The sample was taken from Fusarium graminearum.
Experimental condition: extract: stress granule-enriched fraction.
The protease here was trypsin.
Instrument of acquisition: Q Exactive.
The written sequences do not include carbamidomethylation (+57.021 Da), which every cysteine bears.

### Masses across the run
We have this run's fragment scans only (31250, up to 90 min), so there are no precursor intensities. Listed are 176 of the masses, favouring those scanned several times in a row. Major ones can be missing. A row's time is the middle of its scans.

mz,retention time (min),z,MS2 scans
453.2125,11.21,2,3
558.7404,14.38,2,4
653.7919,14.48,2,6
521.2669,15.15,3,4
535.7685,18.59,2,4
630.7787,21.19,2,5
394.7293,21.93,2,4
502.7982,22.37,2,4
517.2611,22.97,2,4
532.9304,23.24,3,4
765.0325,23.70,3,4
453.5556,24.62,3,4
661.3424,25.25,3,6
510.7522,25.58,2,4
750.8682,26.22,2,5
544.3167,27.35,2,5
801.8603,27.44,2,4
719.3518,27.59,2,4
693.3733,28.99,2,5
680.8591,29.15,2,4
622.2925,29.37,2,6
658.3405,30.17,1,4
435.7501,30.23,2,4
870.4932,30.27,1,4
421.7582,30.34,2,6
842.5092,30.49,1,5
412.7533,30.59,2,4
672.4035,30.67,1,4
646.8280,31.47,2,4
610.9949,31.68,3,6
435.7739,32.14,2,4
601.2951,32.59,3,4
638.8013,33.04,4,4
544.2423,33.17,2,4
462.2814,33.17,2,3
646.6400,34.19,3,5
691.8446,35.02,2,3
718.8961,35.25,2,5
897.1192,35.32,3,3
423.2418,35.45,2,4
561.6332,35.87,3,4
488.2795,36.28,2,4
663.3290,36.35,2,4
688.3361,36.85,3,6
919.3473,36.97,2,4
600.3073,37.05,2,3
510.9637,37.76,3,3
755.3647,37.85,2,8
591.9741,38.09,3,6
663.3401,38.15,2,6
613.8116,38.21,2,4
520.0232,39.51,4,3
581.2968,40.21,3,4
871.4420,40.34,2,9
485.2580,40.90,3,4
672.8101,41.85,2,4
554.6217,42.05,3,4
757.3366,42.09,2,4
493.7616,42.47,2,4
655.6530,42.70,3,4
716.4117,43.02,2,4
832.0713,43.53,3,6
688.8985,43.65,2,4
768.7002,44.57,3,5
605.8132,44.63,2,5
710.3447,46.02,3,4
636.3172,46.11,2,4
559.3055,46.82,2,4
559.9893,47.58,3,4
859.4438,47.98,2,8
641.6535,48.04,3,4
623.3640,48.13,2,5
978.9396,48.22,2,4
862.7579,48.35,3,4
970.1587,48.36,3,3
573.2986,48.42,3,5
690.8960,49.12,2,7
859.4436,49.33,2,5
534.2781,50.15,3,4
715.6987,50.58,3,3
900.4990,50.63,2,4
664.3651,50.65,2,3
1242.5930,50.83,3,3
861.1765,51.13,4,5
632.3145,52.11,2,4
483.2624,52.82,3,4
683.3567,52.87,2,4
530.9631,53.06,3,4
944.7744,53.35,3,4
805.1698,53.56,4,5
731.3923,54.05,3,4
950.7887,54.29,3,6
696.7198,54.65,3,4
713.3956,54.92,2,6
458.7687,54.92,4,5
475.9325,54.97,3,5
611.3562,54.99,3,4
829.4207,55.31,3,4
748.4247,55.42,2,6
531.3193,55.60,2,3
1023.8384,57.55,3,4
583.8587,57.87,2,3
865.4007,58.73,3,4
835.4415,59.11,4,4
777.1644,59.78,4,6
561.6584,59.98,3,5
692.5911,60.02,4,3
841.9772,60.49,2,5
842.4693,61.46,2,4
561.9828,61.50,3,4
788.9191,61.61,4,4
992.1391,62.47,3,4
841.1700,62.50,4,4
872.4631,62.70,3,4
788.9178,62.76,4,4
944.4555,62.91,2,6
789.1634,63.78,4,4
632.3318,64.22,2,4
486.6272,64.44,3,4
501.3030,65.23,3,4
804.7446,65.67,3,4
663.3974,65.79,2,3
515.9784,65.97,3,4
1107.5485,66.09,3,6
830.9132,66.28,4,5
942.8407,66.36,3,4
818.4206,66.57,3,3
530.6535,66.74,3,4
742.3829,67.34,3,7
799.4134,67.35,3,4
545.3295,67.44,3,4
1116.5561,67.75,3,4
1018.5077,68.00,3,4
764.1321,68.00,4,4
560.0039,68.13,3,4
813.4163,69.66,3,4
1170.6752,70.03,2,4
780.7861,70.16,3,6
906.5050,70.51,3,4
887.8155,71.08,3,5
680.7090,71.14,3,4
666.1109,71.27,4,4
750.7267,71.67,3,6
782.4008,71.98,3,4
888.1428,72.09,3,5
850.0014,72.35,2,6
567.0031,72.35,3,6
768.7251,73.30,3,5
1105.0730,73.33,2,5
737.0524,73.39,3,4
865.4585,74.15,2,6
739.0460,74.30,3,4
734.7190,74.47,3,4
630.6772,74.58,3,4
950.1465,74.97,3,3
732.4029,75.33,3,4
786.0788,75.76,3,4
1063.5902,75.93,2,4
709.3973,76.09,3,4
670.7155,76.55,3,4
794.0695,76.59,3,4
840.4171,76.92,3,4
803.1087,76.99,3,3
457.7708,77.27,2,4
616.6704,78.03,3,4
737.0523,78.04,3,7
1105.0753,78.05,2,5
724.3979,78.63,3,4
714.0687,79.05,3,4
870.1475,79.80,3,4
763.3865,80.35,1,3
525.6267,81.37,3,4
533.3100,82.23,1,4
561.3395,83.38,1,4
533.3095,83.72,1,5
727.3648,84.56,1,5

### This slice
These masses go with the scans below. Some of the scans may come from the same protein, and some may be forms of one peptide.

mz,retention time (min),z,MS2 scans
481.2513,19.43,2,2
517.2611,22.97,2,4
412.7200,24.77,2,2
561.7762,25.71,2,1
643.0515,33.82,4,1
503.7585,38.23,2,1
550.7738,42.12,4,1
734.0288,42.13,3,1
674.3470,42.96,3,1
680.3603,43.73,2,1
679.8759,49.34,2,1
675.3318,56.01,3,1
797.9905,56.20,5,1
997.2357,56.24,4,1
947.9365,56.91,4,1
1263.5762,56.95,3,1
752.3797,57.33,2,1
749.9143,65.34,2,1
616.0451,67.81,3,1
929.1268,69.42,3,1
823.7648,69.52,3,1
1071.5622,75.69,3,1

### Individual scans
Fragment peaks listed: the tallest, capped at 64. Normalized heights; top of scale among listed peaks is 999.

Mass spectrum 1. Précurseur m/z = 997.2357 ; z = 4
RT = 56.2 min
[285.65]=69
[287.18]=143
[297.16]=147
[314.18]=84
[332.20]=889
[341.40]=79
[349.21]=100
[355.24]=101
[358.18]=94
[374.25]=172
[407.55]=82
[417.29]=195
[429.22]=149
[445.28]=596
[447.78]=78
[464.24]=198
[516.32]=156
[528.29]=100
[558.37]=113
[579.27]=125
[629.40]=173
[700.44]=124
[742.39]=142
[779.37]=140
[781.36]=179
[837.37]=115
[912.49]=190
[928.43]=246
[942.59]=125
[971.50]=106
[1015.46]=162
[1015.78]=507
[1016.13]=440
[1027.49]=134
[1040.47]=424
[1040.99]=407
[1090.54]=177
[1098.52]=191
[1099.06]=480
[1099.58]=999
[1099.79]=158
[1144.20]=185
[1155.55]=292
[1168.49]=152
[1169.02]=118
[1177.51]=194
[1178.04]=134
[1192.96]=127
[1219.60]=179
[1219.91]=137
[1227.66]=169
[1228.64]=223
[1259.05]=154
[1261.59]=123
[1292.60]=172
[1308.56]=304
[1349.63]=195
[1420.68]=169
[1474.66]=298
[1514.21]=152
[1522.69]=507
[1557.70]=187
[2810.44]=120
Proposed peptide: AIFLLAANKPPYAVYCNPFYDHAGHGAVFTTDDTTK (0.99)
From: Carboxy-cis,cis-muconate cyclase (FUG_LOCUS188002, A0A4U9F4J2, Gibberella zeae)
Annotated peaks: 314.18 = b3-H2O; 332.20 = b3; 349.21 = y3; 358.18 = int. PPY; 374.25 = int. IFL; 417.29 = a4; 429.22 = int. PPYA; 445.28 = b4; 464.24 = y4; 558.37 = b5; 579.27 = y5; 629.40 = b6; 700.44 = b7; 779.37 = y15^2; 781.36 = y7; 928.43 = y8; 942.59 = b9; 1015.46 = y27^3; 1015.78 = y27^3 iso1; 1027.49 = y9; 1040.47 = y19^2; 1098.52 = y10; 1155.55 = y11; 1168.49 = y21-H2O^2; 1169.02 = y21-NH3^2; 1177.51 = y21^2; 1259.05 = y22^2; 1292.60 = y12; 1308.56 = y23^2; 1349.63 = y13; 1420.68 = y14; 1522.69 = y27^2; 1557.70 = y15

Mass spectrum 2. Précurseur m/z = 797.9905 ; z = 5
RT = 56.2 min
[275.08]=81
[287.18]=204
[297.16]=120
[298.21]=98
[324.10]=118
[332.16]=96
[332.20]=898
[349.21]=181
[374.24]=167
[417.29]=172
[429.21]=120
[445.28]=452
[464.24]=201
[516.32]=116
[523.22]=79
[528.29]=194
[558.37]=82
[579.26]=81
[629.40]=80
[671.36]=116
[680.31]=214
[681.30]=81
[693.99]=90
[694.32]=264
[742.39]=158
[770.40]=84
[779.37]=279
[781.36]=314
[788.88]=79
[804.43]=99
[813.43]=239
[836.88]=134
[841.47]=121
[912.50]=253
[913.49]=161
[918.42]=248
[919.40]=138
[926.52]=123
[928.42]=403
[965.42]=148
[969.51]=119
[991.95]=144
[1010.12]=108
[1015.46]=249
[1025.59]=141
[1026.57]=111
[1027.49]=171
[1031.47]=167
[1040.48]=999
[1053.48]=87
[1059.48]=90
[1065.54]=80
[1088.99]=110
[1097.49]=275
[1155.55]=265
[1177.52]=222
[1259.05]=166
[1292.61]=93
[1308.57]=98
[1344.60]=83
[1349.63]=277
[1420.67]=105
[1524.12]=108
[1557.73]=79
Same neutral mass as scan 1, in a different charge state and at about the same time. Recurring here: scan 1's y14, y15, y15^2, y19^2, y21^2, y22^2, y23^2 and y27^3.
Proposed peptide: AIFLLAANKPPYAVYCNPFYDHAGHGAVFTTDDTTK (0.99)
From: Carboxy-cis,cis-muconate cyclase (FUG_LOCUS188002, A0A4U9F4J2, Gibberella zeae)
Annotated peaks: 275.08 = int. CN; 298.21 = int. LLA; 324.10 = int. YC; 332.16 = int. PYA; 332.20 = b3; 349.21 = y3; 374.24 = int. IFL; 417.29 = a4; 429.21 = int. PPYA; 445.28 = b4; 464.24 = y4; 523.22 = int. PFYD; 558.37 = b5; 579.26 = y5; 629.40 = b6; 680.31 = y6; 693.99 = y19^3; 779.37 = y15^2; 781.36 = y7; 836.88 = y16^2; 918.42 = y17^2; 928.42 = y8; 991.95 = y18^2; 1015.46 = y27^3; 1027.49 = y9; 1031.47 = y19-H2O^2; 1040.48 = y19^2; 1088.99 = y20-NH3^2; 1097.49 = y20^2; 1155.55 = y11; 1177.52 = y21^2; 1259.05 = y22^2; 1292.61 = y12; 1308.57 = y23^2; 1349.63 = y13; 1420.67 = y14; 1557.73 = y15

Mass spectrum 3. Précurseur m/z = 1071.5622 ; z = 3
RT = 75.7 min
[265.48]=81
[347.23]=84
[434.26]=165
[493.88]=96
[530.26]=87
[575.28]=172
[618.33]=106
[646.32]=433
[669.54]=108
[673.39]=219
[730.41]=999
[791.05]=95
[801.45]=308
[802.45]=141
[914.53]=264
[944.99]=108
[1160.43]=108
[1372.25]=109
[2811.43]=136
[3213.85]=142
Proposed peptide: GAEFVAAPVFGAPEMAEAGQLVGVLAGPAASVTK (0.60); else something else (0.40)
From: 6-phosphogluconate dehydrogenase NADP-binding domain-containing protein (FUG_LOCUS511943, A0A4E9ELP6, Gibberella zeae), if the peptide is right
Annotated peaks: 347.23 = y3; 434.26 = y4; 575.28 = b6; 618.33 = a7; 646.32 = b7; 673.39 = y7; 730.41 = y8; 801.45 = y9; 914.53 = y10

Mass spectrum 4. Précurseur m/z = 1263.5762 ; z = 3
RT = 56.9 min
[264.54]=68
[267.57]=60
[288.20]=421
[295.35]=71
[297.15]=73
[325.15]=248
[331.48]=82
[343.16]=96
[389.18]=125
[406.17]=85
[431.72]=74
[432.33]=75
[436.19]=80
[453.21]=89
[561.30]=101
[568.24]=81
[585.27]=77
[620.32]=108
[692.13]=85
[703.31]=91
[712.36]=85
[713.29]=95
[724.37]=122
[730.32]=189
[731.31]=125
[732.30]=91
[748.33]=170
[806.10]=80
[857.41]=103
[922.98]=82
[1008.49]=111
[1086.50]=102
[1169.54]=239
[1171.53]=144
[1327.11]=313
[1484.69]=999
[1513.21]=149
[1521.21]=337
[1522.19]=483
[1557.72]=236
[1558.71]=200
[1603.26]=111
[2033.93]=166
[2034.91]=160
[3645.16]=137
Proposed peptide: ENVQNYPYQPNTGIHGMVFDPEEEYLYSADLR (0.90)
From: Carboxy-cis,cis-muconate cyclase (FUG_LOCUS188002, A0A4U9F4J2, Gibberella zeae)
Annotated peaks: 288.20 = y2; 325.15 = b3-H2O; 343.16 = b3; 389.18 = int. PYQ; 406.17 = int. QNY; 453.21 = b4-H2O; 561.30 = y5; 568.24 = b5-NH3; 585.27 = b5; 620.32 = int. PNTGIH; 724.37 = y6; 730.32 = b6-H2O; 731.31 = b6-NH3; 748.33 = b6; 1086.50 = b19-H2O^2; 1327.11 = y23^2; 1484.69 = y12; 1521.21 = y26^2; 2033.93 = y17

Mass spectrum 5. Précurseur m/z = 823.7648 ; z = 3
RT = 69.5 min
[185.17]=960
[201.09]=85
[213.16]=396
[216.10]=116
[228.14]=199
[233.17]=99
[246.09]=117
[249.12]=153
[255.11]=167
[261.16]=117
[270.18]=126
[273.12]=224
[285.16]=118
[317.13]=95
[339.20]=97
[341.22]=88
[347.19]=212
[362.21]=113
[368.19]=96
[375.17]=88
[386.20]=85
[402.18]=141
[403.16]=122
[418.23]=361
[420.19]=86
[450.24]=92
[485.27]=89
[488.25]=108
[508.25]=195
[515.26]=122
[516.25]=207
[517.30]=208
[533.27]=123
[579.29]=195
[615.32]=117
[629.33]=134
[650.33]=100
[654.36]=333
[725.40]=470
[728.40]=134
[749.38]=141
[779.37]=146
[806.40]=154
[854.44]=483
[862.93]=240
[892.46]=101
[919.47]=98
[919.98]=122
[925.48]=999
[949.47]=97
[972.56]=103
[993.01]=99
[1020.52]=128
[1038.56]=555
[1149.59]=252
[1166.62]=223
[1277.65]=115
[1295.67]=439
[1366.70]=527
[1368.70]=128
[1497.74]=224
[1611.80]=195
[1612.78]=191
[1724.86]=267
Proposed peptide: VLGNTFILNMAEQLAEAHVAAEK (0.99)
From: 6-phosphogluconate dehydrogenase NADP-binding domain-containing protein (FUG_LOCUS511943, A0A4E9ELP6, Gibberella zeae)
Annotated peaks: 185.17 = a2; 201.09 = int. AE; 213.16 = b2; 216.10 = int. NT; 228.14 = int. LN; 233.17 = int. FI-CO; 246.09 = int. NM; 249.12 = int. TF; 255.11 = int. GNT-H2O; 261.16 = int. FI; 270.18 = b3; 273.12 = int. GNT; 285.16 = int. LGN; 317.13 = int. NMA; 341.22 = int. ILN; 347.19 = y3; 362.21 = int. TFI; 386.20 = int. LGNT; 418.23 = y4; 420.19 = int. GNTF; 485.27 = b5; 517.30 = y5; 615.32 = b6-NH3; 654.36 = y6; 725.40 = y7; 728.40 = b7-NH3; 749.38 = y14^2; 806.40 = y15^2; 854.44 = y8; 862.93 = y16^2; 919.47 = y17^2; 919.98 = y17^2 iso1; 925.48 = y9; 972.56 = b9; 993.01 = y18^2; 1038.56 = y10; 1149.59 = y11-NH3; 1166.62 = y11; 1277.65 = y12-H2O; 1295.67 = y12; 1366.70 = y13; 1497.74 = y14; 1611.80 = y15; 1724.86 = y16

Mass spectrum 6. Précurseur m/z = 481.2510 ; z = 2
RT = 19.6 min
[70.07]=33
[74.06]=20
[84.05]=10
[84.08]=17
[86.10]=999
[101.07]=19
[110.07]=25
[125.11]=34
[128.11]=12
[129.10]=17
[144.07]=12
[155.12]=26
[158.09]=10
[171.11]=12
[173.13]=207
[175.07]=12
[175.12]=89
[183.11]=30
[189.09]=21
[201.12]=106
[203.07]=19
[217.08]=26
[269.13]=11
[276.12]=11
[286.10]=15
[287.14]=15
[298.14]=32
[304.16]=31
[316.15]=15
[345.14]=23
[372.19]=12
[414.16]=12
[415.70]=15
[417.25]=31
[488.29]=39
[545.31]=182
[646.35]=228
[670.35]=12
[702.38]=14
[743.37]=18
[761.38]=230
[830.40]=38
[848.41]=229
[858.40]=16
Proposed peptide: LSDTGAIER (0.99)
From: Carboxy-cis,cis-muconate cyclase (FUG_LOCUS188002, A0A4U9F4J2, Gibberella zeae)
Annotated peaks: 74.06 = immonium T; 84.05 = immonium E-H2O; 86.10 = immonium L/I; 158.09 = y1-NH3; 173.13 = a2; 175.07 = int. SD-CO; 175.12 = y1; 183.11 = b2-H2O; 189.09 = int. DT-CO; 201.12 = b2; 203.07 = int. SD; 217.08 = int. DT; 287.14 = y2-NH3; 298.14 = b3-H2O; 304.16 = y2; 316.15 = b3; 345.14 = int. DTGA; 372.19 = y7-H2O^2; 415.70 = y8-H2O^2; 417.25 = y3; 488.29 = y4; 545.31 = y5; 646.35 = y6; 743.37 = y7-H2O; 761.38 = y7; 830.40 = y8-H2O; 848.41 = y8

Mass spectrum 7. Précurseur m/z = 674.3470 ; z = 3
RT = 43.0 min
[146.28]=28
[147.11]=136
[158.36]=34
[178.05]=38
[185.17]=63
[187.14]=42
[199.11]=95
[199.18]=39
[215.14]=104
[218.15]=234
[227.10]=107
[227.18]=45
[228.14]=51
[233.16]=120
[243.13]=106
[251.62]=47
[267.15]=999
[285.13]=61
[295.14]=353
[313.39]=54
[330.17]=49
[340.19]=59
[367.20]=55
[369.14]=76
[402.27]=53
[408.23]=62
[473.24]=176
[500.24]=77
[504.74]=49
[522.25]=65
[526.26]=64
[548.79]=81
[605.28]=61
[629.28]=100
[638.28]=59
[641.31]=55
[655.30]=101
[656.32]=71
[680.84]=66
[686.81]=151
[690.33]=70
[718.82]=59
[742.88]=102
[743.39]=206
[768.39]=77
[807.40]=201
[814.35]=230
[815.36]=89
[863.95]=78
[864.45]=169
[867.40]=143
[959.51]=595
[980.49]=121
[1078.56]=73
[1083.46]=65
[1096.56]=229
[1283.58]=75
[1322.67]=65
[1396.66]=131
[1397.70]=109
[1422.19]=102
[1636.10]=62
Proposed peptide: FFIESSTIHPETTEAIAK (0.99)
From: 6-phosphogluconate dehydrogenase NADP-binding domain-containing protein (FUG_LOCUS511943, A0A4E9ELP6, Gibberella zeae)
Annotated peaks: 147.11 = y1; 187.14 = int. TI-CO; 199.11 = int. PE-CO; 215.14 = int. TI; 218.15 = y2; 227.10 = int. PE; 243.13 = int. IE; 267.15 = a2; 295.14 = b2; 402.27 = y4; 408.23 = b3; 548.79 = y10^2; 629.28 = int. PETTEA; 742.88 = y14^2; 807.40 = y15^2; 863.95 = y16^2; 959.51 = y9; 1078.56 = y10-H2O; 1096.56 = y10

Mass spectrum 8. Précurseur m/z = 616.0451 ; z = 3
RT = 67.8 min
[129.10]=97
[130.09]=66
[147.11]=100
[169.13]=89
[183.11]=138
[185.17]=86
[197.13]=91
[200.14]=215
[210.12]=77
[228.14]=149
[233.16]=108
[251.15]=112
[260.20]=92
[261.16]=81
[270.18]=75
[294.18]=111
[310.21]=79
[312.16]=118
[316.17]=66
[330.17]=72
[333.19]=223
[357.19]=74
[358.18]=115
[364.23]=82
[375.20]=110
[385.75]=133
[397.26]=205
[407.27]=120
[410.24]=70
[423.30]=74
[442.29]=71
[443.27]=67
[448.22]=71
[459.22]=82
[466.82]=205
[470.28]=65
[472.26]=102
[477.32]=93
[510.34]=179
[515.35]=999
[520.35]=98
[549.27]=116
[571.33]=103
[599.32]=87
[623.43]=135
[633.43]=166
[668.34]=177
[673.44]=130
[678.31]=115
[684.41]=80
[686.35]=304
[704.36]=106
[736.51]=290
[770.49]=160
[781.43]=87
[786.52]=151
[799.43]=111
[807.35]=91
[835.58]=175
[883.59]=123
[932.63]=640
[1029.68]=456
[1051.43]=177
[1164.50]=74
Proposed peptide: QVFIESLPPVLILHLK (0.99)
From: ubiquitinyl hydrolase 1 (MDCFG202_LOCUS434209, A0A9N8RJQ5, Gibberella zeae)
Annotated peaks: 129.10 = y1-H2O; 130.09 = y1-NH3; 147.11 = y1; 169.13 = int. PV-CO; 197.13 = int. PV; 200.14 = a2; 210.12 = b2-H2O; 228.14 = b2; 233.16 = int. FI-CO; 251.15 = int. LH; 260.20 = y2; 261.16 = int. FI; 294.18 = int. PPV; 310.21 = int. PVL; 312.16 = int. IES-H2O; 330.17 = int. IES; 357.19 = b3-H2O; 358.18 = b3-NH3; 364.23 = int. ILH; 375.20 = b3; 397.26 = y3; 407.27 = int. LPPV; 423.30 = int. PVLI; 466.82 = y8^2; 470.28 = b4-H2O; 477.32 = int. LILH; 510.34 = y4; 515.35 = y9^2; 520.35 = int. PPVLI; 599.32 = b5-H2O; 623.43 = y5; 633.43 = int. PPVLIL; 673.44 = int. PVLILH; 686.35 = b6-H2O; 704.36 = b6; 736.51 = y6; 799.43 = b7-H2O; 835.58 = y7; 932.63 = y8; 1029.68 = y9
Probably mixed in: VLGVMALLDEEETDWK, charge 3, m/z 616.64; its peaks: 270.18 = b3; 333.19 = y2; 448.22 = y3; 549.27 = y4; 571.33 = b6; 678.31 = y5; 684.41 = b7; 807.35 = y6; 1051.43 = y8; 1164.50 = y9

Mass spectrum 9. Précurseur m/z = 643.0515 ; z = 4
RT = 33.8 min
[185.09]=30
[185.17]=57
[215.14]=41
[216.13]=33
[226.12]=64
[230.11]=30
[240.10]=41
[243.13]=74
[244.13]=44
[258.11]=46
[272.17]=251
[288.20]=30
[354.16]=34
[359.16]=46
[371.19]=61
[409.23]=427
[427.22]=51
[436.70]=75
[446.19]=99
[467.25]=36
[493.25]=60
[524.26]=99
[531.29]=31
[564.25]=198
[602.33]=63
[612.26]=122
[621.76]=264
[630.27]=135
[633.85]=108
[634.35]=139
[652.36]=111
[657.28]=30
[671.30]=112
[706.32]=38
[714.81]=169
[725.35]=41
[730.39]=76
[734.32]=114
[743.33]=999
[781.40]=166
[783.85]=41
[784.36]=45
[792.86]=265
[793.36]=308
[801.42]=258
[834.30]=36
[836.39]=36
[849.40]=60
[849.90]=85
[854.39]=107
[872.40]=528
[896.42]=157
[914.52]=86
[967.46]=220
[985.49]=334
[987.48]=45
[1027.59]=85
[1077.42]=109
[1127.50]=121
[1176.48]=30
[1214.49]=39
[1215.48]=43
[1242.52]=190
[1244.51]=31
Proposed peptide: SKDDPSLELVGSVDCADEKDHPR (0.99)
From: Carboxy-cis,cis-muconate cyclase (FUG_LOCUS188002, A0A4U9F4J2, Gibberella zeae)
Annotated peaks: 185.09 = int. PS; 215.14 = int. LE-CO; 216.13 = b2; 243.13 = int. LE; 244.13 = int. KD; 272.17 = y2; 359.16 = int. KDD; 409.23 = y3; 427.22 = int. PSLE; 436.70 = b8^2; 446.19 = b4; 493.25 = b9^2; 524.26 = y4; 564.25 = y9^2; 612.26 = b6-H2O; 621.76 = y10^2; 630.27 = b6; 634.35 = y5-H2O; 652.36 = y5; 671.30 = y11^2; 714.81 = y12^2; 725.35 = b7-H2O; 734.32 = y13-H2O^2; 743.33 = y13^2; 781.40 = y6; 783.85 = y14-H2O^2; 784.36 = y14-H2O^2 iso1; 792.86 = y14^2; 793.36 = b15-NH3^2; 849.40 = y15^2; 849.90 = y15^2 iso1; 854.39 = b8-H2O; 872.40 = b8; 896.42 = y7; 967.46 = y8; 985.49 = b9; 1127.50 = y9; 1242.52 = y10

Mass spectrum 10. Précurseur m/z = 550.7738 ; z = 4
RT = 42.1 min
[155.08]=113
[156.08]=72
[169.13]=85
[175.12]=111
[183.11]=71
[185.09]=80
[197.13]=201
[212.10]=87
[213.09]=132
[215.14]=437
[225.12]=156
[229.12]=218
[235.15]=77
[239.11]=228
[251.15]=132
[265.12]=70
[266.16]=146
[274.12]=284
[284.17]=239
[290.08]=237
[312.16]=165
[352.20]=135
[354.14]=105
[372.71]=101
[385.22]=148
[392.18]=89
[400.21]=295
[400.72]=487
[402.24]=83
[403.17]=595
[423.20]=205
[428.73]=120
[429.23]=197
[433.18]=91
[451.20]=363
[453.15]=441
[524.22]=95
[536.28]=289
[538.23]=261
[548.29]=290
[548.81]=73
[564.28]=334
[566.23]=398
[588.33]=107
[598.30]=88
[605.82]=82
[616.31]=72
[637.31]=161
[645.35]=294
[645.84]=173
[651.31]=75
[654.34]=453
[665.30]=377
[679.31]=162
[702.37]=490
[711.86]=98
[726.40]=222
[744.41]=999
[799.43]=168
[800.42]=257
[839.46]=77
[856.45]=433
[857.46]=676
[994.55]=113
Proposed peptide: ICEYVIDPDTHLPVYTHK (0.99)
From: Carboxy-cis,cis-muconate cyclase (FUG_LOCUS188002, A0A4U9F4J2, Gibberella zeae)
Annotated peaks: 266.16 = y2-H2O; 274.12 = b2; 284.17 = y2; 352.20 = int. THL; 354.14 = int. DTH; 372.71 = y6^2; 385.22 = y3; 392.18 = int. EYV; 403.17 = b3; 451.20 = int. PDTH; 453.15 = int. CEY; 538.23 = a4; 548.29 = y4; 564.28 = int. PDTHL; 566.23 = b4; 605.82 = y10^2; 637.31 = a5; 645.35 = y11-H2O^2; 645.84 = y11-NH3^2; 654.34 = y11^2; 665.30 = b5; 711.86 = y12^2; 726.40 = y6-H2O; 744.41 = y6; 994.55 = y8

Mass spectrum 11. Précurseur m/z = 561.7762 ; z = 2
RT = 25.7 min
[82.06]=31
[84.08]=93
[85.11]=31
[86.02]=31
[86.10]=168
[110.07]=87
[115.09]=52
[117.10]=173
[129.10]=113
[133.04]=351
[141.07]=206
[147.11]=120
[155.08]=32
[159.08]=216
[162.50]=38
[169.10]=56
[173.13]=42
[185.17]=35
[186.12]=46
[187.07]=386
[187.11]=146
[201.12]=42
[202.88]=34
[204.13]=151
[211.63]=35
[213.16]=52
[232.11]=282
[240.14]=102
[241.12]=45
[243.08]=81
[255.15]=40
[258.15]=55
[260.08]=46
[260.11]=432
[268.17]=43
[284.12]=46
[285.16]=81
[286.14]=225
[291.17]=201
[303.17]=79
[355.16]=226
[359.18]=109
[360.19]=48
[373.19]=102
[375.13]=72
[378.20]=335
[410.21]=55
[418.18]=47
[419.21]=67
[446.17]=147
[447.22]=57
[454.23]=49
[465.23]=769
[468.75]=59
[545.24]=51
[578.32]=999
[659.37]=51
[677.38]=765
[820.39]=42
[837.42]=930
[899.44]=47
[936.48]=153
Proposed peptide: ADVCVLSSSGK (0.99)
From: Carboxy-cis,cis-muconate cyclase (FUG_LOCUS188002, A0A4U9F4J2, Gibberella zeae)
Annotated peaks: 84.08 = immonium K-NH3; 86.10 = immonium L/I; 129.10 = y1-H2O; 133.04 = immonium C(cam); 147.11 = y1; 159.08 = a2; 173.13 = int. LS-CO; 185.17 = int. VL-CO; 186.12 = y2-H2O; 187.07 = b2; 187.11 = y2-NH3; 201.12 = int. LS; 204.13 = y2; 213.16 = int. VL; 232.11 = int. VC-CO; 258.15 = a3; 260.11 = int. VC; 286.14 = b3; 291.17 = y3; 359.18 = int. VCV; 360.19 = y4-H2O; 373.19 = int. CVL; 375.13 = int. DVC; 378.20 = y4; 410.21 = y8-H2O^2; 418.18 = a4; 419.21 = y8^2; 446.17 = b4; 447.22 = y5-H2O; 465.23 = y5; 468.75 = y9^2; 545.24 = b5; 578.32 = y6; 659.37 = y7-H2O; 677.38 = y7; 820.39 = y8-NH3; 837.42 = y8; 936.48 = y9

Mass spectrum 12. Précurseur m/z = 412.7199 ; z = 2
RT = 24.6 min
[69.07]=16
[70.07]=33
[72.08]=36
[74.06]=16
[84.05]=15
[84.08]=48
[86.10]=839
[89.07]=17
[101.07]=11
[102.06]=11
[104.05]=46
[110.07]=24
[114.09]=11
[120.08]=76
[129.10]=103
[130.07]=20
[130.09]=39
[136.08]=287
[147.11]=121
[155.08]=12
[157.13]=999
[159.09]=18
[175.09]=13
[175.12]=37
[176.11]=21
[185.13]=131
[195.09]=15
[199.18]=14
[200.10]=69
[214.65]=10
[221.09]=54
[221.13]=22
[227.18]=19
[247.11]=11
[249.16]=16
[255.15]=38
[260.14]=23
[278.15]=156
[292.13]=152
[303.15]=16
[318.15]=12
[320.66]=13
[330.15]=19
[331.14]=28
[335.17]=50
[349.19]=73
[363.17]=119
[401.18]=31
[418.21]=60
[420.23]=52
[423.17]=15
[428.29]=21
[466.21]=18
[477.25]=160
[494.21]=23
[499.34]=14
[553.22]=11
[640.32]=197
Proposed peptide: AIYGAAMK (0.99)
From: Carboxy-cis,cis-muconate cyclase (FUG_LOCUS188002, A0A4U9F4J2, Gibberella zeae)
Annotated peaks: 84.08 = immonium K-NH3; 86.10 = immonium L/I; 104.05 = immonium M; 129.10 = y1-H2O; 130.09 = y1-NH3; 136.08 = immonium Y; 147.11 = y1; 157.13 = a2; 185.13 = b2; 200.10 = int. GAA; 221.09 = int. YG; 260.14 = y2-H2O; 278.15 = y2; 292.13 = int. YGA; 320.66 = y6^2; 331.14 = int. GAAM; 349.19 = y3; 363.17 = int. YGAA; 420.23 = y4; 477.25 = y5; 640.32 = y6

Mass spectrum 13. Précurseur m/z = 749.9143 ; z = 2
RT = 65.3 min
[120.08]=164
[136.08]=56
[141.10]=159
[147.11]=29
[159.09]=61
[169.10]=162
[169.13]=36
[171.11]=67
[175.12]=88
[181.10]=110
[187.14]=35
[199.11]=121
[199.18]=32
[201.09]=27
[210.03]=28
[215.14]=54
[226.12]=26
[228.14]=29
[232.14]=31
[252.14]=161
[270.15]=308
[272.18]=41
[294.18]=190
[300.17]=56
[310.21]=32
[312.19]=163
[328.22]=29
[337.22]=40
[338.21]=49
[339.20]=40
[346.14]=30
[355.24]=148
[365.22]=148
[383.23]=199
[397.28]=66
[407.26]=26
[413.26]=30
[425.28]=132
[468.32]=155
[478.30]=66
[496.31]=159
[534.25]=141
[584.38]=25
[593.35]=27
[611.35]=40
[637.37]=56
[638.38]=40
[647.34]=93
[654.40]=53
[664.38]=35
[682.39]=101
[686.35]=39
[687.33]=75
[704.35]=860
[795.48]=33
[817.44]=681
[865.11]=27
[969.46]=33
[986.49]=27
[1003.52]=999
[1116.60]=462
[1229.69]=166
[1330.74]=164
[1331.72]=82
Proposed peptide: APTLLWIGLGNMGR (0.99)
From: 6-phosphogluconate dehydrogenase NADP-binding domain-containing protein (FUG_LOCUS511943, A0A4E9ELP6, Gibberella zeae)
Annotated peaks: 141.10 = a2; 159.09 = immonium W; 169.10 = b2; 171.11 = int. IG; 175.12 = y1; 181.10 = int. PT-H2O; 187.14 = int. TL-CO; 199.11 = int. PT; 215.14 = int. TL; 228.14 = int. GLG; 232.14 = y2; 252.14 = b3-H2O; 270.15 = b3; 272.18 = int. LW-CO; 294.18 = int. PTL-H2O; 300.17 = int. LW; 310.21 = int. TLL-H2O; 312.19 = int. PTL; 328.22 = int. TLL; 355.24 = a4; 365.22 = b4-H2O; 383.23 = b4; 413.26 = int. LLW; 425.28 = int. PTLL; 468.32 = a5; 478.30 = b5-H2O; 496.31 = b5; 534.25 = y5; 611.35 = int. PTLLW; 647.34 = y6; 654.40 = a6; 664.38 = b6-H2O; 682.39 = b6; 687.33 = y7-NH3; 704.35 = y7; 795.48 = b7; 817.44 = y8; 986.49 = y9-NH3; 1003.52 = y9; 1116.60 = y10; 1229.69 = y11; 1330.74 = y12

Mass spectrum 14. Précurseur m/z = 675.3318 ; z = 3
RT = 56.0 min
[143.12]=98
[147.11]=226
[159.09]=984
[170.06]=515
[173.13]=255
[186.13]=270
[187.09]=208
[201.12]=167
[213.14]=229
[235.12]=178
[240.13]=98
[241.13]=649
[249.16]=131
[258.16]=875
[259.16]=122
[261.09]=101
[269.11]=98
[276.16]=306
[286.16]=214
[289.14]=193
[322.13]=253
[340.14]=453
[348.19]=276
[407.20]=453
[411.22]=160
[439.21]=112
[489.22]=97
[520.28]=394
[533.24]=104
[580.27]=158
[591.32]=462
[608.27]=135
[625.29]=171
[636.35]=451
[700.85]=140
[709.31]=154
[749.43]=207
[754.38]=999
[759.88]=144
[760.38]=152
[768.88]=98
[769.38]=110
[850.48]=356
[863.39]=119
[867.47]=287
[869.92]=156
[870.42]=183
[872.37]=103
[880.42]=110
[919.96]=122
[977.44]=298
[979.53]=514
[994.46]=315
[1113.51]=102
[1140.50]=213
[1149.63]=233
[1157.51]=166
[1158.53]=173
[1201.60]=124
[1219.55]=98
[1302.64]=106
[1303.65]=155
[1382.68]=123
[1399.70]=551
Proposed peptide: WVAMHPTGNYLYALMEK (0.99)
From: Carboxy-cis,cis-muconate cyclase (FUG_LOCUS188002, A0A4U9F4J2, Gibberella zeae)
Annotated peaks: 147.11 = y1; 159.09 = immonium W; 235.12 = int. HP; 261.09 = int. ME; 269.11 = int. MH; 276.16 = y2; 286.16 = b2; 340.14 = int. AMH; 348.19 = int. LYA; 407.20 = y3; 439.21 = int. VAMH; 489.22 = b9-NH3^2; 520.28 = y4; 533.24 = int. PTGNY; 591.32 = y5; 625.29 = b5; 754.38 = y6; 759.88 = y13-H2O^2; 760.38 = y13-H2O^2 iso1; 768.88 = y13^2; 769.38 = y13^2 iso1; 867.47 = y7; 869.92 = y15^2; 870.42 = y15^2 iso1; 880.42 = b8; 977.44 = b9-NH3; 994.46 = b9; 1140.50 = b10-NH3; 1157.51 = b10; 1201.60 = y10; 1302.64 = y11; 1303.65 = y11 iso1; 1399.70 = y12

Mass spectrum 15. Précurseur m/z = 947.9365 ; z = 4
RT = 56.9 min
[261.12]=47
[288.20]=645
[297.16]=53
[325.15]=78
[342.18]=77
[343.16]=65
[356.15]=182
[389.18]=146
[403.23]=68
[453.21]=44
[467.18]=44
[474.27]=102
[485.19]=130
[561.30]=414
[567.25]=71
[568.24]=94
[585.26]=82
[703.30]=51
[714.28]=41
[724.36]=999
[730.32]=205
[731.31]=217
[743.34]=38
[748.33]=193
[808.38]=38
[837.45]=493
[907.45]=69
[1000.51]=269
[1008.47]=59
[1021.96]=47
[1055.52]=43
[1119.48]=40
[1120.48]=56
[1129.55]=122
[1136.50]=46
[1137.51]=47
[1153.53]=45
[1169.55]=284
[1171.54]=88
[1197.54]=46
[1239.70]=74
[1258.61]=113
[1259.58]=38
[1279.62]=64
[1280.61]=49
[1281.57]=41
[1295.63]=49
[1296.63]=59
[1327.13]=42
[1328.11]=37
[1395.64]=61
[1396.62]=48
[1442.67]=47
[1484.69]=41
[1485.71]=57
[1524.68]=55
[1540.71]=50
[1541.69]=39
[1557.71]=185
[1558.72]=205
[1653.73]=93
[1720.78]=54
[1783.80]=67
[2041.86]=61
Same neutral mass as scan 4, in a different charge state and at about the same time. The peaks in common include scan 4's b3, b5, b6, y2, y5, y6 and y12.
Proposed peptide: ENVQNYPYQPNTGIHGMVFDPEEEYLYSADLR (0.90)
From: Carboxy-cis,cis-muconate cyclase (FUG_LOCUS188002, A0A4U9F4J2, Gibberella zeae)
Annotated peaks: 261.12 = int. YP; 288.20 = y2; 325.15 = b3-H2O; 342.18 = int. NVQ; 343.16 = b3; 356.15 = int. PEE; 389.18 = int. PYQ; 403.23 = y3; 453.21 = b4-H2O; 474.27 = y4; 485.19 = int. PEEE; 561.30 = y5; 567.25 = b5-H2O; 568.24 = b5-NH3; 585.26 = b5; 724.36 = y6; 730.32 = b6-H2O; 731.31 = b6-NH3; 748.33 = b6; 837.45 = y7; 1000.51 = y8; 1119.48 = b9-NH3; 1129.55 = y9; 1136.50 = b9; 1137.51 = b9 iso1; 1484.69 = y12; 1485.71 = y12 iso1; 1524.68 = b26-NH3^2

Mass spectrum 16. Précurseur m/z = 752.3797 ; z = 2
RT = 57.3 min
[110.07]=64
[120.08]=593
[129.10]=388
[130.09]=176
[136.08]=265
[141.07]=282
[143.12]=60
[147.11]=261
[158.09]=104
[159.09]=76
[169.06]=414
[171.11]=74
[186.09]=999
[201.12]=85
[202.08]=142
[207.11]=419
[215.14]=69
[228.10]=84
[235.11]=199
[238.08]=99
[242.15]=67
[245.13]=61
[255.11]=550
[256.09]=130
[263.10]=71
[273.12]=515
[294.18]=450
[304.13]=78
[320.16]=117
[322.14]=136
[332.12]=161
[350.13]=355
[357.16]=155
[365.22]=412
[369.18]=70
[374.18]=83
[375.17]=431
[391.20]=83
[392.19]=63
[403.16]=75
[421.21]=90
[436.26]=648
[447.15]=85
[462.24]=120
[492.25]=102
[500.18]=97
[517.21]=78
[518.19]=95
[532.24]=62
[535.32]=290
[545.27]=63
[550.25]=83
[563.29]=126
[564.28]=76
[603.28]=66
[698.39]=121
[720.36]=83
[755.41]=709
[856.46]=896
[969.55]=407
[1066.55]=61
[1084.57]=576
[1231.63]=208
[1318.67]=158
Proposed peptide: ANSFDLTGYVAAFK (0.99)
From: Carboxy-cis,cis-muconate cyclase (FUG_LOCUS188002, A0A4U9F4J2, Gibberella zeae)
Annotated peaks: 120.08 = immonium F; 129.10 = y1-H2O; 130.09 = y1-NH3; 136.08 = immonium Y; 143.12 = int. VA-CO; 147.11 = y1; 158.09 = a2; 169.06 = b2-NH3; 171.11 = int. VA; 186.09 = b2; 202.08 = int. NS; 207.11 = int. SF-CO; 215.14 = int. LT; 235.11 = int. SF; 242.15 = int. VAA; 245.13 = a3; 255.11 = b3-H2O; 256.09 = b3-NH3; 263.10 = int. FD; 273.12 = b3; 294.18 = y2; 304.13 = int. TGY-H2O; 320.16 = int. GYV; 322.14 = int. TGY; 332.12 = int. SFD-H2O; 350.13 = int. SFD; 365.22 = y3; 391.20 = int. GYVA; 403.16 = b4-NH3; 421.21 = int. TGYV; 436.26 = y4; 517.21 = b5-H2O; 518.19 = b5-NH3; 535.32 = y5; 698.39 = y6; 755.41 = y7; 856.46 = y8; 969.55 = y9; 1066.55 = y10-H2O; 1084.57 = y10; 1231.63 = y11; 1318.67 = y12

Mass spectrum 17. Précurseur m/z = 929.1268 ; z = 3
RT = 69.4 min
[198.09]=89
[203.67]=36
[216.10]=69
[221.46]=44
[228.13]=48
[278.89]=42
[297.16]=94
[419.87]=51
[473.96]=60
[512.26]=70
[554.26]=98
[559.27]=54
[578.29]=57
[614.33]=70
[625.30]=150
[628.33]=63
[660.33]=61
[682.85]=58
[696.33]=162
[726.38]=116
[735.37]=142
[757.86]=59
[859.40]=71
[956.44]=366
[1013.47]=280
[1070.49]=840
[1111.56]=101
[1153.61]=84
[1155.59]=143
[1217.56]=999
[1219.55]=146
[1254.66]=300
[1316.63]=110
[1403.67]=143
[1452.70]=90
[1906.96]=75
Proposed peptide: TGLGTEAIHQFVQSVFGGPYAAYSER (0.98)
From: 6-phosphogluconate dehydrogenase NADP-binding domain-containing protein (FUG_LOCUS511943, A0A4E9ELP6, Gibberella zeae)
Annotated peaks: 198.09 = int. QS-H2O; 216.10 = int. QS; 228.13 = int. VQ; 512.26 = int. HQFV; 554.26 = y4; 559.27 = b6; 625.30 = y5; 682.85 = b13-H2O^2; 696.33 = y6; 726.38 = b14-H2O^2; 735.37 = b14^2; 859.40 = y7; 956.44 = y8; 1013.47 = y9; 1070.49 = y10; 1155.59 = b11; 1217.56 = y11; 1254.66 = b12; 1316.63 = y12; 1403.67 = y13; 1452.70 = b14-NH3

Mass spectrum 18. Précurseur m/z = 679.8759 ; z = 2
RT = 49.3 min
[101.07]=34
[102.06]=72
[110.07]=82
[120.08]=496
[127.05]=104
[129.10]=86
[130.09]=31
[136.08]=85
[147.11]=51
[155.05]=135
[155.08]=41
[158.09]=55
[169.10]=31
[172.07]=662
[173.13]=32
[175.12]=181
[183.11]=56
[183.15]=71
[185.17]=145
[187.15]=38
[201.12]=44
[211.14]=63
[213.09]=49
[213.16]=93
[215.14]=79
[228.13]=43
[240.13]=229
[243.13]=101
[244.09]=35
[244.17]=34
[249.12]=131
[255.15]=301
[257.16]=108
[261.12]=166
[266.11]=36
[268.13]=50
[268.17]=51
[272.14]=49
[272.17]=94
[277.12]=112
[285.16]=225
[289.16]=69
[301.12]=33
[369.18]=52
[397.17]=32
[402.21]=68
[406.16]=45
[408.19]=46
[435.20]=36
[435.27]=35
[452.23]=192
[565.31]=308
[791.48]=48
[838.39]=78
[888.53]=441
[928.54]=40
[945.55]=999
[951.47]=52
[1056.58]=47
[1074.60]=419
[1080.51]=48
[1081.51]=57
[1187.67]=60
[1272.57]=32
Proposed peptide: GNLEGPLLLYNR (0.99)
From: 6-phosphogluconate dehydrogenase NADP-binding domain-containing protein (FUG_LOCUS511943, A0A4E9ELP6, Gibberella zeae)
Annotated peaks: 102.06 = immonium E; 136.08 = immonium Y; 155.05 = b2-NH3; 155.08 = int. GP; 158.09 = y1-NH3; 172.07 = b2; 175.12 = y1; 183.15 = int. PL-CO; 211.14 = int. PL; 215.14 = int. LE-CO; 228.13 = int. NL; 243.13 = int. LE; 257.16 = a3; 268.13 = b3-NH3; 268.17 = int. GPL; 272.14 = y2-NH3; 285.16 = b3; 289.16 = y2; 397.17 = b4-NH3; 435.20 = y3-NH3; 452.23 = y3; 565.31 = y4; 791.48 = y6; 888.53 = y7; 928.54 = y8-NH3; 945.55 = y8; 1056.58 = y9-H2O; 1074.60 = y9
Probably mixed in: FEELCQDLFR, charge 2, m/z 678.82; its peaks: 277.12 = b2; 406.16 = b3; 435.27 = y3; 838.39 = y6; 1080.51 = y8

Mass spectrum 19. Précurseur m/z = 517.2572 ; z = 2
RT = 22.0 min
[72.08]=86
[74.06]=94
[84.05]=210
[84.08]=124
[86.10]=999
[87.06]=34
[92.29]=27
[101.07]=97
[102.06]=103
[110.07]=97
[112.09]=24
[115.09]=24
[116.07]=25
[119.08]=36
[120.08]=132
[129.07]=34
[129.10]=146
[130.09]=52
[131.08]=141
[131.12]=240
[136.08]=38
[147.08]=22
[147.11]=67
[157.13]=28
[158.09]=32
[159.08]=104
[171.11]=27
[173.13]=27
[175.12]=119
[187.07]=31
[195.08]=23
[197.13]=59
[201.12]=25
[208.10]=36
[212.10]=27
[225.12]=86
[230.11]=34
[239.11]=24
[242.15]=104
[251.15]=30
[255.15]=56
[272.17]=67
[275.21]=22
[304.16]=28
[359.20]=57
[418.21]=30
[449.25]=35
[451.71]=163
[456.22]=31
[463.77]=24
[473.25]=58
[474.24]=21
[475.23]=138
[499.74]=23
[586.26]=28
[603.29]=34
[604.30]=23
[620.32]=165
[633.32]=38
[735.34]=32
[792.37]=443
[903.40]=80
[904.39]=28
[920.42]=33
Proposed peptide: LQGDFNSPR (0.99)
From: ubiquitinyl hydrolase 1 (MDCFG202_LOCUS434209, A0A9N8RJQ5, Gibberella zeae)
Annotated peaks: 84.05 = immonium Q-NH3; 86.10 = immonium L/I; 87.06 = immonium N; 101.07 = immonium Q; 112.09 = immonium R-NH3; 120.08 = immonium F; 158.09 = y1-NH3; 175.12 = y1; 225.12 = b2-NH3; 242.15 = b2; 255.15 = y2-NH3; 272.17 = y2; 359.20 = y3; 451.71 = y8-H2O^2; 456.22 = y4-NH3; 473.25 = y4; 603.29 = y5-NH3; 620.32 = y5; 735.34 = y6; 792.37 = y7; 903.40 = y8-NH3; 920.42 = y8

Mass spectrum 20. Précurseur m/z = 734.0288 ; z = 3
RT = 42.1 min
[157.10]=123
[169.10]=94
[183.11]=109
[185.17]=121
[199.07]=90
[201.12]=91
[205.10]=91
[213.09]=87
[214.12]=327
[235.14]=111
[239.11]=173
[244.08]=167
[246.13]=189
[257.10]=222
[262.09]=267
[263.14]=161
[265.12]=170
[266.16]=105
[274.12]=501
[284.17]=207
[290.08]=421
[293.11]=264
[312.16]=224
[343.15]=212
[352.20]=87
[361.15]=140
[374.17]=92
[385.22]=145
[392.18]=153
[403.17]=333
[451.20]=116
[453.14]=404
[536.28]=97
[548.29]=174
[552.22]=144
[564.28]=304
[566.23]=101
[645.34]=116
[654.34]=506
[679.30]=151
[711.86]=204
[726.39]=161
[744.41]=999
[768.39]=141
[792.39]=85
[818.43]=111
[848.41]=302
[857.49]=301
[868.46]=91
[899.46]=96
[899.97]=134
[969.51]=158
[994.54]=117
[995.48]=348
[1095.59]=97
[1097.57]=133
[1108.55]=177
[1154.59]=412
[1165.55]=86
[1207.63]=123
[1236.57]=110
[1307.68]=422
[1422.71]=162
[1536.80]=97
Same neutral mass as scan 10, at another charge and at about the same time. Recurring here: scan 10's b3, b4, y2, y3, y6, y8, y11^2 and y12^2.
Proposed peptide: ICEYVIDPDTHLPVYTHK (0.99)
From: Carboxy-cis,cis-muconate cyclase (FUG_LOCUS188002, A0A4U9F4J2, Gibberella zeae)
Annotated peaks: 246.13 = a2; 266.16 = y2-H2O; 274.12 = b2; 284.17 = y2; 352.20 = int. THL; 374.17 = int. EYV-H2O; 385.22 = y3; 392.18 = int. EYV; 403.17 = b3; 451.20 = int. PDTH; 453.14 = int. CEY; 552.22 = int. CEYV; 564.28 = int. PDTHL; 566.23 = b4; 645.34 = y11-H2O^2; 654.34 = y11^2; 711.86 = y12^2; 726.39 = y6-H2O; 744.41 = y6; 768.39 = y13^2; 857.49 = y7; 899.46 = y15^2; 899.97 = y15^2 iso1; 994.54 = y8; 1095.59 = y9; 1307.68 = y11; 1422.71 = y12

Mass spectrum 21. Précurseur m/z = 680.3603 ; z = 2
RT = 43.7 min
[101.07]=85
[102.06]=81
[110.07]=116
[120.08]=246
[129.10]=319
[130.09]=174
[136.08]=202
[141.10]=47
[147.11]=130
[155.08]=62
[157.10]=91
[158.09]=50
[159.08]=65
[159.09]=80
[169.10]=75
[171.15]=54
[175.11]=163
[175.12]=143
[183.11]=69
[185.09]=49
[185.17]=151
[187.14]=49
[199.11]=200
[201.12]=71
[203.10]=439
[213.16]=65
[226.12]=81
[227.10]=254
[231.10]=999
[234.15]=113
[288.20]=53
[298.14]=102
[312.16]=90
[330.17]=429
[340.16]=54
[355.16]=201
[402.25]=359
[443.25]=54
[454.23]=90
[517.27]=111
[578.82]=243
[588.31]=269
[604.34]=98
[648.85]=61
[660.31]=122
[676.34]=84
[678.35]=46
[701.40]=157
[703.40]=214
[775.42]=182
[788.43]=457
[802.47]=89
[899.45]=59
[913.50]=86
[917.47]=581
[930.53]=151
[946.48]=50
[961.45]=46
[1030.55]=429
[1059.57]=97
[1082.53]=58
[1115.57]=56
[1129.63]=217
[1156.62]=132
Proposed peptide: TEVIESLADGVAR (0.99)
From: 6-phosphogluconate dehydrogenase NADP-binding domain-containing protein (FUG_LOCUS511943, A0A4E9ELP6, Gibberella zeae)
Annotated peaks: 102.06 = immonium E; 129.10 = int. GV-CO; 157.10 = int. GV; 158.09 = y1-NH3; 175.12 = y1; 183.11 = int. SL-H2O; 185.17 = int. VI-CO; 201.12 = int. SL; 203.10 = a2; 213.16 = int. VI; 231.10 = b2; 312.16 = b3-H2O; 330.17 = b3; 402.25 = y4; 443.25 = b4; 517.27 = y5; 588.31 = y6; 701.40 = y7; 788.43 = y8; 899.45 = y9-H2O; 917.47 = y9; 1030.55 = y10; 1129.63 = y11
Probably mixed in: TTPEQVVEQISK, charge 2, m/z 679.86; its peaks: 147.11 = y1; 234.15 = y2; 604.34 = y5; 703.40 = y6; 802.47 = y7; 930.53 = y8; 1059.57 = y9; 1156.62 = y10

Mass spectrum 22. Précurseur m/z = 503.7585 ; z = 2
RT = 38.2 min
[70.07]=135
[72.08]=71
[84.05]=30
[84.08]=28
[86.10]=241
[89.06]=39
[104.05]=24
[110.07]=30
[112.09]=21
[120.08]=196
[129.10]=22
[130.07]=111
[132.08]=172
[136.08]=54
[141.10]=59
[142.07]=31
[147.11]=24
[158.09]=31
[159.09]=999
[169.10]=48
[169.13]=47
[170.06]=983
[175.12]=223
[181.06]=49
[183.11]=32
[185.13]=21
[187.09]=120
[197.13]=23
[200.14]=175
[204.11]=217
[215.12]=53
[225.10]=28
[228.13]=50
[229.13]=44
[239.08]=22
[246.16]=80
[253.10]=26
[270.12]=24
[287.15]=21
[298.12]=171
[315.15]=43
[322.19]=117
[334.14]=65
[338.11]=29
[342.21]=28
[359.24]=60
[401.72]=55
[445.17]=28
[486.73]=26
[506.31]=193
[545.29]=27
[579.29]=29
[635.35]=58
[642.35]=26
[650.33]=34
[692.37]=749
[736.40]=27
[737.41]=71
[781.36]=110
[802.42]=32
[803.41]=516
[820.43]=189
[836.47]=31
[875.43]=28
Proposed peptide: WQGEFLAR (0.99)
From: Carboxy-cis,cis-muconate cyclase (FUG_LOCUS188002, A0A4U9F4J2, Gibberella zeae)
Annotated peaks: 84.05 = immonium E-H2O; 86.10 = immonium L/I; 112.09 = immonium R-NH3; 120.08 = immonium F; 158.09 = y1-NH3; 159.09 = immonium W; 175.12 = y1; 185.13 = int. LA; 229.13 = y2-NH3; 246.16 = y2; 287.15 = a2; 298.12 = b2-NH3; 315.15 = b2; 334.14 = int. GEF; 342.21 = y3-NH3; 359.24 = y3; 401.72 = y7-H2O^2; 506.31 = y4; 635.35 = y5; 692.37 = y6; 802.42 = y7-H2O; 803.41 = y7-NH3; 820.43 = y7

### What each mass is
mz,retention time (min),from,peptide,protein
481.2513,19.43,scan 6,LSDTGAIER,"Carboxy-cis,cis-muconate cyclase (A0A4U9F4J2)"
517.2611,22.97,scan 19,LQGDFNSPR,ubiquitinyl hydrolase 1 (A0A9N8RJQ5)
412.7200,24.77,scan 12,AIYGAAMK,"Carboxy-cis,cis-muconate cyclase (A0A4U9F4J2)"
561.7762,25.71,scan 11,ADVCVLSSSGK,"Carboxy-cis,cis-muconate cyclase (A0A4U9F4J2)"
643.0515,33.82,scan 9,SKDDPSLELVGSVDCADEKDHPR,"Carboxy-cis,cis-muconate cyclase (A0A4U9F4J2)"
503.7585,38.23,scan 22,WQGEFLAR,"Carboxy-cis,cis-muconate cyclase (A0A4U9F4J2)"
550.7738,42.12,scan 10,ICEYVIDPDTHLPVYTHK,"Carboxy-cis,cis-muconate cyclase (A0A4U9F4J2)"
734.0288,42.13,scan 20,ICEYVIDPDTHLPVYTHK,"Carboxy-cis,cis-muconate cyclase (A0A4U9F4J2)"
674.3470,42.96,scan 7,FFIESSTIHPETTEAIAK,6-phosphogluconate dehydrogenase NADP-binding domain-containing protein (A0A4E9ELP6)
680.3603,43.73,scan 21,TEVIESLADGVAR,6-phosphogluconate dehydrogenase NADP-binding domain-containing protein (A0A4E9ELP6)
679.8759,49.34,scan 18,GNLEGPLLLYNR,6-phosphogluconate dehydrogenase NADP-binding domain-containing protein (A0A4E9ELP6)
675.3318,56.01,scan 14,WVAMHPTGNYLYALMEK,"Carboxy-cis,cis-muconate cyclase (A0A4U9F4J2)"
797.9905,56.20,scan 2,AIFLLAANKPPYAVYCNPFYDHAGHGAVFTTDDTTK,"Carboxy-cis,cis-muconate cyclase (A0A4U9F4J2)"
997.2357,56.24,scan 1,AIFLLAANKPPYAVYCNPFYDHAGHGAVFTTDDTTK,"Carboxy-cis,cis-muconate cyclase (A0A4U9F4J2)"
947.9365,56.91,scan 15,ENVQNYPYQPNTGIHGMVFDPEEEYLYSADLR,"Carboxy-cis,cis-muconate cyclase (A0A4U9F4J2)"
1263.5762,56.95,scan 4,ENVQNYPYQPNTGIHGMVFDPEEEYLYSADLR,"Carboxy-cis,cis-muconate cyclase (A0A4U9F4J2)"
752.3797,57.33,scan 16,ANSFDLTGYVAAFK,"Carboxy-cis,cis-muconate cyclase (A0A4U9F4J2)"
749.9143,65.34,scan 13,APTLLWIGLGNMGR,6-phosphogluconate dehydrogenase NADP-binding domain-containing protein (A0A4E9ELP6)
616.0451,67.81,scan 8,QVFIESLPPVLILHLK,ubiquitinyl hydrolase 1 (A0A9N8RJQ5)
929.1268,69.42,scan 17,TGLGTEAIHQFVQSVFGGPYAAYSER,6-phosphogluconate dehydrogenase NADP-binding domain-containing protein (A0A4E9ELP6)
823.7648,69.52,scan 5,VLGNTFILNMAEQLAEAHVAAEK,6-phosphogluconate dehydrogenase NADP-binding domain-containing protein (A0A4E9ELP6)
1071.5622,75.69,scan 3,GAEFVAAPVFGAPEMAEAGQLVGVLAGPAASVTK (uncertain),"6-phosphogluconate dehydrogenase NADP-binding domain-containing protein (A0A4E9ELP6), if the peptide is right"

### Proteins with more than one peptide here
- Scans 1, 2, 4, 6, 9, 10, 11, 12, 14, 15, 16, 20 and 22: 10 peptides of Carboxy-cis,cis-muconate cyclase (FUG_LOCUS188002, A0A4U9F4J2, Gibberella zeae). These scans cover residues 71-78, 114-149, 153-184, 195-234, 238-255, 273-283, 291-313 and 355-362 of its 381 residues.
- Scans 5, 7, 13, 17, 18 and 21: 6 peptides of 6-phosphogluconate dehydrogenase NADP-binding domain-containing protein (FUG_LOCUS511943, A0A4E9ELP6, Gibberella zeae). These scans cover residues 2-15, 25-36, 53-65, 95-112 and 180-228 of its 432 residues. Scan 3 may belong here too.
- Scans 8 and 19: 2 peptides of ubiquitinyl hydrolase 1 (MDCFG202_LOCUS434209, A0A9N8RJQ5, Gibberella zeae). These scans cover residues 736-744 and 753-768 of its 1082 residues.